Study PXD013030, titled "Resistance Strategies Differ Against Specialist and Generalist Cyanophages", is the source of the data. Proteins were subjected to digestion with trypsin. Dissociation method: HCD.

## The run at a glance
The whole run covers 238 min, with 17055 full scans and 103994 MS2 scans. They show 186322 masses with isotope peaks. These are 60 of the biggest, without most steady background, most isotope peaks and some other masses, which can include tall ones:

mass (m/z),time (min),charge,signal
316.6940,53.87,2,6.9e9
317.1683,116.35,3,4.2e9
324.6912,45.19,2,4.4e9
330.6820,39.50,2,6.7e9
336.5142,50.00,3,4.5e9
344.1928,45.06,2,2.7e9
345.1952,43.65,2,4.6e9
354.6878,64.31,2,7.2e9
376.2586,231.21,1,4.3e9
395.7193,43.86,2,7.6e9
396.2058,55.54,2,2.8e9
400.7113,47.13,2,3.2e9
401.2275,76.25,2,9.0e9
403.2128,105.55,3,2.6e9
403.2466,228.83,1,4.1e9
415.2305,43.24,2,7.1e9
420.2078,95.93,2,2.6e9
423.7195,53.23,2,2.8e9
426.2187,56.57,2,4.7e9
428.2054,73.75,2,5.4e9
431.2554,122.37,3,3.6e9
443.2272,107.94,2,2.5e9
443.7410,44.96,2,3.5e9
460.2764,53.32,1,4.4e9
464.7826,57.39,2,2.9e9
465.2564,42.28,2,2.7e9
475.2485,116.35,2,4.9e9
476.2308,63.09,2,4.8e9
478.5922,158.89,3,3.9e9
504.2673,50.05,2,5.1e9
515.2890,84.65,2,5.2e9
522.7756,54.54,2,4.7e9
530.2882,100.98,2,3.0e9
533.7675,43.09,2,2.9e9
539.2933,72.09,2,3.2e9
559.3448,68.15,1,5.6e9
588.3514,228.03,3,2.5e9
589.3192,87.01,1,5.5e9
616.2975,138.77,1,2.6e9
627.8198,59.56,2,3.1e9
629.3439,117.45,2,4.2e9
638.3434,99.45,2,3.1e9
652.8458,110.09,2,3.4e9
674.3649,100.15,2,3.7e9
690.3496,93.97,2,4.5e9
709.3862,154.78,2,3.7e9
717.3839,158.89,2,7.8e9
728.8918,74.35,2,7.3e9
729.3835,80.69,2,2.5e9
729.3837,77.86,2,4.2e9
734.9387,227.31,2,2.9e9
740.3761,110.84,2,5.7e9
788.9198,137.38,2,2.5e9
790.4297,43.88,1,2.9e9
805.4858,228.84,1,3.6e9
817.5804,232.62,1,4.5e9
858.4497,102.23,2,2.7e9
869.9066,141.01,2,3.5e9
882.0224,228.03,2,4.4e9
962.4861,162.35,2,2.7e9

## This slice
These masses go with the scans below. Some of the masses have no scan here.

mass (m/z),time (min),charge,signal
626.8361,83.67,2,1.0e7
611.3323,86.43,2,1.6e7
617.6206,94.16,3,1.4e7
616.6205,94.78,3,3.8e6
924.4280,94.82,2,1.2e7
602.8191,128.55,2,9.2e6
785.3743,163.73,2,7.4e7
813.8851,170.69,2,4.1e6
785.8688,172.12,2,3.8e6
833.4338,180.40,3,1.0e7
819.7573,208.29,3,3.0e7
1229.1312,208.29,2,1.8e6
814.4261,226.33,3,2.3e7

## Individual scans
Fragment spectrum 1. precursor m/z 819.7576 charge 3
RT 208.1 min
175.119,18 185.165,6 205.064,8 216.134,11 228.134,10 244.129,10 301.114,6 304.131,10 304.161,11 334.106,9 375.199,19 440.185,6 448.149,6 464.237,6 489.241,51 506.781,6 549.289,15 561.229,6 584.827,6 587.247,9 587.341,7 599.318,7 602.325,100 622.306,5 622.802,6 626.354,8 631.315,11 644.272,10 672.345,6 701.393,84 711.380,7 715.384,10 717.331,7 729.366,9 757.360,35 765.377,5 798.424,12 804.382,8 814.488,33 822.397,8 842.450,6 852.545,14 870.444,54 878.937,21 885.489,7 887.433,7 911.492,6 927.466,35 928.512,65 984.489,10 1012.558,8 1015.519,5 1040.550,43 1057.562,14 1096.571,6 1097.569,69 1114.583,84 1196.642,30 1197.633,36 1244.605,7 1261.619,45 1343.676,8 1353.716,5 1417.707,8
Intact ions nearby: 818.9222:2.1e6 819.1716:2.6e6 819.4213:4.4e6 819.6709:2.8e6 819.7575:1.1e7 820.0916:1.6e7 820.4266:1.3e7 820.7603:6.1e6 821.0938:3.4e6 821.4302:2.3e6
Likeliest peptide: SQSHFGLIGLGVM(+15.99)GENLVLNAER 99%
Explained peaks: 175.119 (y1); 304.161 (y2); 375.199 (y3); 489.241 (y4); 602.325 (y5); 701.393 (y6); 928.512 (y8); 1057.562 (y9); 1114.583 (y10); 1261.619 (y11); 631.315 (y11++); 1417.707 (y13); 440.185 (b4); 644.272 (b6); 757.360 (b7); 870.444 (b8); 927.466 (b9); 464.237 (b9++); 1040.550 (b10); 1097.569 (b11); 549.289 (b11++); 1196.642 (b12); 1343.676 (b13); 672.345 (b13++); 765.377 (b15++); 822.397 (b16++); 878.937 (b17++); 911.492 (y8-NH3); 1096.571 (y10-H2O); 599.318 (y11-CH4SO++); 622.306 (y11-H2O++); 622.802 (y11-NH3++); 1353.716 (y13-CH4SO); 729.366 (a7); 842.450 (a8); 1012.558 (a10); 798.424 (p-CH4SO+++); 205.064 (internal M(+15.99)G); 228.134 (internal NL); 301.114 (internal GEN); 304.131 (internal GVM(+15.99)); 334.106 (internal M(+15.99)GE); 448.149 (internal M(+15.99)GEN)

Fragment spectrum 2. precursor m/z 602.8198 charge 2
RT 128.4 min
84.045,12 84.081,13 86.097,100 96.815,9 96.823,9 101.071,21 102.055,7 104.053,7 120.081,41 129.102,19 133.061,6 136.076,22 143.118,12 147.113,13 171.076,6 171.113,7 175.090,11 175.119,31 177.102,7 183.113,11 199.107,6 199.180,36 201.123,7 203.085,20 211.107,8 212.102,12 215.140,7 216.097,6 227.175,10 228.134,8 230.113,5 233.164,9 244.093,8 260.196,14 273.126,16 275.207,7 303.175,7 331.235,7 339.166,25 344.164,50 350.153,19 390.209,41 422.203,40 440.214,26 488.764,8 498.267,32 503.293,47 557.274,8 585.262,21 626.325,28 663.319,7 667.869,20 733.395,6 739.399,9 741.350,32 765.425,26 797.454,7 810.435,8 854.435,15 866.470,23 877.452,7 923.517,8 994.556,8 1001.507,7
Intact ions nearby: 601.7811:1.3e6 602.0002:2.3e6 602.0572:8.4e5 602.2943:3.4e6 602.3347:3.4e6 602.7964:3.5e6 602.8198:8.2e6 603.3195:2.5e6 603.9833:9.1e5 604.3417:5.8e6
Likeliest peptide: (-17.03)-QVQTYVISQR 99%
Explained peaks: 175.119 (y1); 303.175 (y2); 390.209 (y3); 503.293 (y4); 765.425 (y6); 866.470 (y7); 211.107 (b2); 339.166 (b3); 440.214 (b4); 488.764 (y8-H2O++); 422.203 (b4-H2O); 585.262 (b5-H2O); 84.045 (a1); 183.113 (a2); 201.123 (internal IS); 212.102 (internal QT-H2O); 216.097 (internal SQ); 228.134 (internal VQ); 230.113 (internal QT); 86.097 (imm(L/I)); 101.071 (imm(Q)); 136.076 (imm(Y))

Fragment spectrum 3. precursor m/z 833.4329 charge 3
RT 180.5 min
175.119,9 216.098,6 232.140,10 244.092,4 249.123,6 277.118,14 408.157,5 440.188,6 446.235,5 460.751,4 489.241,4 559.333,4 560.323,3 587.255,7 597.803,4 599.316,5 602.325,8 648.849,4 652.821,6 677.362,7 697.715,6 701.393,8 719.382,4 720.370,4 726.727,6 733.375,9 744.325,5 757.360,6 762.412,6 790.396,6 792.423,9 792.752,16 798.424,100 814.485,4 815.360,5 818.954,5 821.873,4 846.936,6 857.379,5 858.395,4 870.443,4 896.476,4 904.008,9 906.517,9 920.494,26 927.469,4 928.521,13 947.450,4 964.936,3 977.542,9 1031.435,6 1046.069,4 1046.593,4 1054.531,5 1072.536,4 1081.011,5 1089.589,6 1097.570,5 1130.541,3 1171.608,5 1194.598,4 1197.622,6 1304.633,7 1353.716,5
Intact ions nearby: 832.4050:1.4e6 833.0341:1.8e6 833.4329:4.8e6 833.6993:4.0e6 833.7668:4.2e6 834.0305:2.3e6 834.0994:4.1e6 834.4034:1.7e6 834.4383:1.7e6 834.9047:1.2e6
Likeliest peptide: no confident match

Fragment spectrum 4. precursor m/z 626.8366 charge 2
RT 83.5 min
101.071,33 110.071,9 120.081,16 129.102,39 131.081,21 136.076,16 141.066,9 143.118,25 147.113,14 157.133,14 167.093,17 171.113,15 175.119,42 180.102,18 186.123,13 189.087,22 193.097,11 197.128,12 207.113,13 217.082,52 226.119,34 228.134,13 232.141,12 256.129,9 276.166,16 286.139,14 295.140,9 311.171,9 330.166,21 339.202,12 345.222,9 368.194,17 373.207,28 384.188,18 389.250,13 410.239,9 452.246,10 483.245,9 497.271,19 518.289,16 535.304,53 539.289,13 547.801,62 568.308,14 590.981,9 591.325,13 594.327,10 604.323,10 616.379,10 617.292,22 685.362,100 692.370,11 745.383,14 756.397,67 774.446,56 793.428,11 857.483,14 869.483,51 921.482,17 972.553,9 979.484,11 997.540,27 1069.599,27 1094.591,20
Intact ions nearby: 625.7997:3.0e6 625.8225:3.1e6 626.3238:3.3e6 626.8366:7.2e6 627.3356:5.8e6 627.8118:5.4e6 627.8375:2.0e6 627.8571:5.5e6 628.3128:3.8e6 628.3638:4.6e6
Likeliest peptide: (+57.02)-TPQLAPNEAVR 85%; else another sequence or form 15%
Explained peaks: 175.119 (y1); 345.222 (y3); 685.362 (y6); 756.397 (y7); 869.483 (y8); 997.540 (y9); 1094.591 (y10); 547.801 (y10++); 256.129 (b2); 384.188 (b3); 497.271 (b4); 568.308 (b5); 979.484 (b9); 539.289 (y10-NH3++); 131.081 (a1); 228.134 (a2); 339.202 (internal PQL); 410.239 (internal PQLA); 101.071 (imm(Q))

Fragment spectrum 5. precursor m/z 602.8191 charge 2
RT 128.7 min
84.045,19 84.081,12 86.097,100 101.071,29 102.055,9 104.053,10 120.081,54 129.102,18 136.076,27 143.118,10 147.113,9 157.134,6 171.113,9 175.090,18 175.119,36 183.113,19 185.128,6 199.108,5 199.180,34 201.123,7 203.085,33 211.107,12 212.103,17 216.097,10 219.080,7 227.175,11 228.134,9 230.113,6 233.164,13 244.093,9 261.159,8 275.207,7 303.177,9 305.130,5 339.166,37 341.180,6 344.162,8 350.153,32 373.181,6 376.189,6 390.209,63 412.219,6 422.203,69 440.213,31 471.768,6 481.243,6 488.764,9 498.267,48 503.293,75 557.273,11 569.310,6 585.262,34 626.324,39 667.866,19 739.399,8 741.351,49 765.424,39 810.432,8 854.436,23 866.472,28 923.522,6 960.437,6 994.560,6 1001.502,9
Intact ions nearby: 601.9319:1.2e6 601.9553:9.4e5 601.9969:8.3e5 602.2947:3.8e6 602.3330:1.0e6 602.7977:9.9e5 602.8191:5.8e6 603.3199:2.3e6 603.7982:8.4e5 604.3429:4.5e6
Same precursor as scan 2 and at about the same time. Shared peaks include that scan's b3, b4, y1, y2, y3, y4, y6 and y7.
Likeliest peptide: (-17.03)-QVQTYVISQR 99%
Explained peaks: 175.119 (y1); 303.177 (y2); 390.209 (y3); 503.293 (y4); 765.424 (y6); 866.472 (y7); 211.107 (b2); 339.166 (b3); 440.213 (b4); 373.181 (y3-NH3); 488.764 (y8-H2O++); 422.203 (b4-H2O); 585.262 (b5-H2O); 84.045 (a1); 183.113 (a2); 412.219 (a4); 201.123 (internal IS); 212.103 (internal QT-H2O); 216.097 (internal SQ); 228.134 (internal VQ); 230.113 (internal QT); 86.097 (imm(L/I)); 101.071 (imm(Q)); 136.076 (imm(Y))

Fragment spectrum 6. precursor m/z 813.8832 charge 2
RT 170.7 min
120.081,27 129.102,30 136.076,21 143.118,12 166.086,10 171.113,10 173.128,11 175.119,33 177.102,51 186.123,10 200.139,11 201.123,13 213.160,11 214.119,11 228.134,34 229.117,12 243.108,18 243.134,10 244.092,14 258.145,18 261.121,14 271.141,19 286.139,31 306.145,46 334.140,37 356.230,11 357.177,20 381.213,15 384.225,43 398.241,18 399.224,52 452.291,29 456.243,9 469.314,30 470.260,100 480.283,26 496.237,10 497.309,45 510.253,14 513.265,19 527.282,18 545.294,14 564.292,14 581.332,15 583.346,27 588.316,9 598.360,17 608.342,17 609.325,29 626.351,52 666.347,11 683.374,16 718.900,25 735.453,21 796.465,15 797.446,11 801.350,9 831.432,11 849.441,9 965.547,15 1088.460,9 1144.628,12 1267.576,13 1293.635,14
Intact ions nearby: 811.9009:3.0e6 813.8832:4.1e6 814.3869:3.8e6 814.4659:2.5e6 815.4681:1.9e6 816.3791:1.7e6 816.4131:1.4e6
Likeliest peptide: (+57.02)-FEFDTVDKLDVQN 35%; else another sequence or form 65%
Explained peaks: 261.121 (y2); 831.432 (y7); 1293.635 (y11); 334.140 (b2); 1267.576 (b10); 243.108 (y2-H2O); 244.092 (y2-NH3); 177.102 (a1); 306.145 (a2); 120.081 (imm(F))

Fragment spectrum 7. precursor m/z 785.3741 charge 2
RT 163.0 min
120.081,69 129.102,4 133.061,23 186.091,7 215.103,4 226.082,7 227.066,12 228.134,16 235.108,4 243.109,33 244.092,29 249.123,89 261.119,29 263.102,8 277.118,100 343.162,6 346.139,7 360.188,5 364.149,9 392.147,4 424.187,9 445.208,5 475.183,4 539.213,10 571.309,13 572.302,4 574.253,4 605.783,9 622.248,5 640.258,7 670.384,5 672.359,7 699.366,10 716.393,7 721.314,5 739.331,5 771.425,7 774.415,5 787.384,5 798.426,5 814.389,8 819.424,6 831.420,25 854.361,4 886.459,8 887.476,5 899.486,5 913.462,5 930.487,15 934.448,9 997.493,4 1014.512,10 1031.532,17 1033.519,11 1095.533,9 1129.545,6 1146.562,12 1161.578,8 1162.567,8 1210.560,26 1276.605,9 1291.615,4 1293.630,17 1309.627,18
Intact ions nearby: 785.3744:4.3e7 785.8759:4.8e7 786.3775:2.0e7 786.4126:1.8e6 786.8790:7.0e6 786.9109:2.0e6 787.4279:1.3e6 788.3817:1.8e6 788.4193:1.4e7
Likeliest peptide: FEFDTVDKLDVQN 99%
Explained peaks: 133.061 (y1); 261.119 (y2); 360.188 (y3); 716.393 (y6); 831.420 (y7); 930.487 (y8); 1031.532 (y9); 1146.562 (y10); 1293.630 (y11); 277.118 (b2); 424.187 (b3); 539.213 (b4); 640.258 (b5); 739.331 (b6); 854.361 (b7); 1095.533 (b9); 1210.560 (b10); 605.783 (b10++); 1309.627 (b11); 243.109 (y2-H2O); 244.092 (y2-NH3); 343.162 (y3-NH3); 699.366 (y6-NH3); 814.389 (y7-NH3); 913.462 (y8-NH3); 1014.512 (y9-NH3); 1129.545 (y10-NH3); 1276.605 (y11-NH3); 622.248 (b5-H2O); 721.314 (b6-H2O); 1291.615 (b11-H2O); 249.123 (a2); 215.103 (internal VD); 228.134 (internal VQ); 235.108 (internal FD-CO); 263.102 (internal FD); 346.139 (internal FDT-H2O); 364.149 (internal FDT); 392.147 (internal EFD); 120.081 (imm(F))

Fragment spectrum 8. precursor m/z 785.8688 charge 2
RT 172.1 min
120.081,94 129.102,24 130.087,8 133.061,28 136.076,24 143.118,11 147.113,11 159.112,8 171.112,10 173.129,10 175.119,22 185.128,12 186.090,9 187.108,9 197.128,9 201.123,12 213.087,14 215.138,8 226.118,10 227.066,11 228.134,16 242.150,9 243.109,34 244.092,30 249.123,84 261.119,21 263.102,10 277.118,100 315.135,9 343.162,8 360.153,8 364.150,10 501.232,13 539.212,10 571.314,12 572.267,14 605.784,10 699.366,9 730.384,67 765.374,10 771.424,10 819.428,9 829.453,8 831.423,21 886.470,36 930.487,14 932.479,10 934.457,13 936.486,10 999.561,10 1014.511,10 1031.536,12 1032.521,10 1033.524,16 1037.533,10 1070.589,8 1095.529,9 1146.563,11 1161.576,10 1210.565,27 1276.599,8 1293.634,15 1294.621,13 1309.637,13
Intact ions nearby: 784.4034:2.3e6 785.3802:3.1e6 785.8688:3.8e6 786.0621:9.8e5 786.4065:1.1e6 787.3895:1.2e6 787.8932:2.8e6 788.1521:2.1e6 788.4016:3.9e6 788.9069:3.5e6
Likeliest peptide: FEFDTVDKLDVQN picked at isotope +1 90%
Explained peaks: 133.061 (y1); 261.119 (y2); 831.423 (y7); 930.487 (y8); 1031.536 (y9); 1146.563 (y10); 1293.634 (y11); 277.118 (b2); 539.212 (b4); 1095.529 (b9); 1210.565 (b10); 605.784 (b10++); 1309.637 (b11); 243.109 (y2-H2O); 244.092 (y2-NH3); 343.162 (y3-NH3); 699.366 (y6-NH3); 1014.511 (y9-NH3); 1276.599 (y11-NH3); 249.123 (a2); 173.129 (internal TV-CO); 201.123 (internal TV); 228.134 (internal VQ); 263.102 (internal FD); 364.150 (internal FDT); 120.081 (imm(F))

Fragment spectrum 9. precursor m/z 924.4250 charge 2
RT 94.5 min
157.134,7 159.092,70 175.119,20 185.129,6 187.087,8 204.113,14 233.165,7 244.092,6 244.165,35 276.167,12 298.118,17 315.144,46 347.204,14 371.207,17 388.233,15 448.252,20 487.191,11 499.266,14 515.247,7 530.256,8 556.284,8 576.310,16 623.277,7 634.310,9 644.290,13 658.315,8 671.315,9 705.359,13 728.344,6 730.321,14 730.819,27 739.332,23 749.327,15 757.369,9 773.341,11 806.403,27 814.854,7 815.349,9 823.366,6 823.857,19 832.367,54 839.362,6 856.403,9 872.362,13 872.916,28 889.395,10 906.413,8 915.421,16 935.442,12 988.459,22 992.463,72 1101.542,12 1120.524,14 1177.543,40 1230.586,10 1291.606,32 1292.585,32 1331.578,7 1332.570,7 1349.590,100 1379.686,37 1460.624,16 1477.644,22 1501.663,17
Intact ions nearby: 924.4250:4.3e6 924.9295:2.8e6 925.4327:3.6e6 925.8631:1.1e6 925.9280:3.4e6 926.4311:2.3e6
Likeliest peptide: LAWQGDGQGETEQTATR 99%
Explained peaks: 175.119 (y1); 276.167 (y2); 347.204 (y3); 448.252 (y4); 576.310 (y5); 705.359 (y6); 806.403 (y7); 935.442 (y8); 992.463 (y9); 1120.524 (y10); 1177.543 (y11); 1292.585 (y12); 1349.590 (y13); 1477.644 (y14); 739.332 (y14++); 832.367 (y15++); 185.129 (b2); 371.207 (b3); 499.266 (b4); 556.284 (b5); 671.315 (b6); 728.344 (b7); 856.403 (b8); 1501.663 (b14); 1331.578 (y13-H2O); 1332.570 (y13-NH3); 1460.624 (y14-NH3); 730.321 (y14-H2O++); 730.819 (y14-NH3++); 823.366 (y15-H2O++); 823.857 (y15-NH3++); 839.362 (b8-NH3); 157.134 (a2); 915.421 (p-H2O++); 315.144 (internal WQ); 487.191 (internal WQGD); 159.092 (imm(W))

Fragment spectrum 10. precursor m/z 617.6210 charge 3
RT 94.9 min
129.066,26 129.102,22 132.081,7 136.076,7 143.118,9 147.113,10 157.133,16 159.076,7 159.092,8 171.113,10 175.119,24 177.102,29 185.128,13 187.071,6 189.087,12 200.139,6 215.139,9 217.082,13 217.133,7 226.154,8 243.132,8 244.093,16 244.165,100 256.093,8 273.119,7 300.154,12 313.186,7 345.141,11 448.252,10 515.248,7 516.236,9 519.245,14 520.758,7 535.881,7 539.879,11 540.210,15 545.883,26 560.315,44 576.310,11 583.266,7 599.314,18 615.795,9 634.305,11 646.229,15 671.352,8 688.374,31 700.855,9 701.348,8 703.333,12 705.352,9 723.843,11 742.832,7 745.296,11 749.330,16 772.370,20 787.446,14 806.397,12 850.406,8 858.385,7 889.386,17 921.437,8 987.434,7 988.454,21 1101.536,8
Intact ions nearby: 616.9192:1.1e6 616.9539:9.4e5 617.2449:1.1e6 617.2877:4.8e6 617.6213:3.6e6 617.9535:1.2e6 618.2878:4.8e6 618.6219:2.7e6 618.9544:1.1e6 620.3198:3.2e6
Likeliest peptide: LAWQGDGQGETEQTATR picked at isotope +3 35%; else LAWQGDGQ(+0.98)GETEQTATR picked at isotope +2 30%; else LAWQ(+0.98)GDGQGETEQTATR picked at isotope +2 25%
Either deamidation, or the instrument picked a heavier isotope.
Explained peaks for the leading candidate: 175.119 (y1); 448.252 (y4); 576.310 (y5); 705.352 (y6); 806.397 (y7); 185.128 (b2); 157.133 (a2); 159.092 (imm(W))

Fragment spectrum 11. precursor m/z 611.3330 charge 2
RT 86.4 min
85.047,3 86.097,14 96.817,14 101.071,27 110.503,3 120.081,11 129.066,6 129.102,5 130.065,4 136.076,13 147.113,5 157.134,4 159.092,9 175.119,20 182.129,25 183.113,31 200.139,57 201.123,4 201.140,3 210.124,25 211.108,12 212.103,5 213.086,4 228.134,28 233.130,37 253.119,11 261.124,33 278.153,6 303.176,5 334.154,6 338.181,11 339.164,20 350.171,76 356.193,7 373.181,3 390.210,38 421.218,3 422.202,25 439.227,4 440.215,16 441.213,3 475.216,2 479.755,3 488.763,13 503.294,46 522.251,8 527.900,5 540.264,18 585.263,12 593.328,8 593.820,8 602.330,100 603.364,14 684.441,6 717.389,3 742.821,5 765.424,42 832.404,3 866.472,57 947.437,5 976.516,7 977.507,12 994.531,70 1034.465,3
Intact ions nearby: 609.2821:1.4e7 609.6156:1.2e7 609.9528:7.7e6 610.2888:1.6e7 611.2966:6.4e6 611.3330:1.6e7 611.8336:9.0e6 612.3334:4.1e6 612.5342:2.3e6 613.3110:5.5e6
Relative to scan 2, the neutral mass is about 17.03 Da heavier. Recurring here: scan 2's y1, y2, y3, y4, y6 and y7. Moved by the same mass: that scan's b2 to 228.134, b3 to 356.193.
Likeliest peptide: QVQTYVISQR 99%
Explained peaks: 175.119 (y1); 303.176 (y2); 390.210 (y3); 503.294 (y4); 765.424 (y6); 866.472 (y7); 994.531 (y8); 228.134 (b2); 356.193 (b3); 373.181 (y3-NH3); 976.516 (y8-H2O); 977.507 (y8-NH3); 488.763 (y8-H2O++); 210.124 (b2-H2O); 211.108 (b2-NH3); 338.181 (b3-H2O); 339.164 (b3-NH3); 439.227 (b4-H2O); 440.215 (b4-NH3); 101.071 (a1); 200.139 (a2); 602.330 (p-H2O++); 183.113 (internal IS-H2O); 201.123 (internal IS); 86.097 (imm(L/I)); 136.076 (imm(Y))

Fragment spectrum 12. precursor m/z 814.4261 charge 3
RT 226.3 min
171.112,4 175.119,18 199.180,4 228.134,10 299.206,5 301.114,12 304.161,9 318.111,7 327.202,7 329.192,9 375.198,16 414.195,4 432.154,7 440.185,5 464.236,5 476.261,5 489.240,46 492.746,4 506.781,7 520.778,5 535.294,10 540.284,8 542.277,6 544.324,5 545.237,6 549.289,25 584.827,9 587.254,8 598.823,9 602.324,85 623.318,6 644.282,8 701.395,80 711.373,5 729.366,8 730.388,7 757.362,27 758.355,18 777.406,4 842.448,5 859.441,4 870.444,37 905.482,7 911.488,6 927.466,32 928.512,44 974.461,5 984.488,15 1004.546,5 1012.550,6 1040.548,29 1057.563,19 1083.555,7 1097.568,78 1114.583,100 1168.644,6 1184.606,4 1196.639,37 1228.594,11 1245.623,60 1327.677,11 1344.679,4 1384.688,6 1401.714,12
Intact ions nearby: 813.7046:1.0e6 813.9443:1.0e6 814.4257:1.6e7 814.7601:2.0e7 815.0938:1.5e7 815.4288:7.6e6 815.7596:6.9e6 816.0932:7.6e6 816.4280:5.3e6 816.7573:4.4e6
Relative to scan 1, the neutral mass is about 15.99 Da lighter. Recurring here: scan 1's y2, y3, y4, y5, y6, y8, y9 and y10. Moved by the same mass, divided by the ion's charge: that scan's b13 to 1327.677, y11 to 1245.623, y11++ to 623.318, y13 to 1401.714.
Likeliest peptide: SQSHFGLIGLGVMGENLVLNAER 99%
Explained peaks: 175.119 (y1); 304.161 (y2); 375.198 (y3); 489.240 (y4); 602.324 (y5); 701.395 (y6); 928.512 (y8); 1057.563 (y9); 1114.583 (y10); 1245.623 (y11); 623.318 (y11++); 1344.679 (y12); 1401.714 (y13); 440.185 (b4); 587.254 (b5); 644.282 (b6); 757.362 (b7); 870.444 (b8); 927.466 (b9); 464.236 (b9++); 1040.548 (b10); 520.778 (b10++); 1097.568 (b11); 549.289 (b11++); 1196.639 (b12); 598.823 (b12++); 1327.677 (b13); 1384.688 (b14); 911.488 (y8-NH3); 1228.594 (y11-NH3); 777.406 (y15-H2O++); 540.284 (b11-H2O++); 729.366 (a7); 842.448 (a8); 1012.550 (a10); 1168.644 (a12); 171.112 (internal GL); 228.134 (internal NL); 301.114 (internal GEN); 318.111 (internal MGE); 327.202 (internal NLV); 414.195 (internal GENL); 432.154 (internal MGEN)

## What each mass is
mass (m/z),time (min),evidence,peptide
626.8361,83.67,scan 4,(+57.02)-TPQLAPNEAVR
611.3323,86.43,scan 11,QVQTYVISQR
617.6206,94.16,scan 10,LAWQGDGQGETEQTATR picked at isotope +3 (uncertain)
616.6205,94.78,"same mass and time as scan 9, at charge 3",LAWQGDGQGETEQTATR
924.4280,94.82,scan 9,LAWQGDGQGETEQTATR
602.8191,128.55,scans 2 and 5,(-17.03)-QVQTYVISQR
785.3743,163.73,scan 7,FEFDTVDKLDVQN
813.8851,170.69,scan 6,(+57.02)-FEFDTVDKLDVQN (only a guess)
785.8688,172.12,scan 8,FEFDTVDKLDVQN picked at isotope +1
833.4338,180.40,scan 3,unassigned
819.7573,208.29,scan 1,SQSHFGLIGLGVM(+15.99)GENLVLNAER
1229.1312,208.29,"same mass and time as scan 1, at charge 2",SQSHFGLIGLGVM(+15.99)GENLVLNAER
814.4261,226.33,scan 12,SQSHFGLIGLGVMGENLVLNAER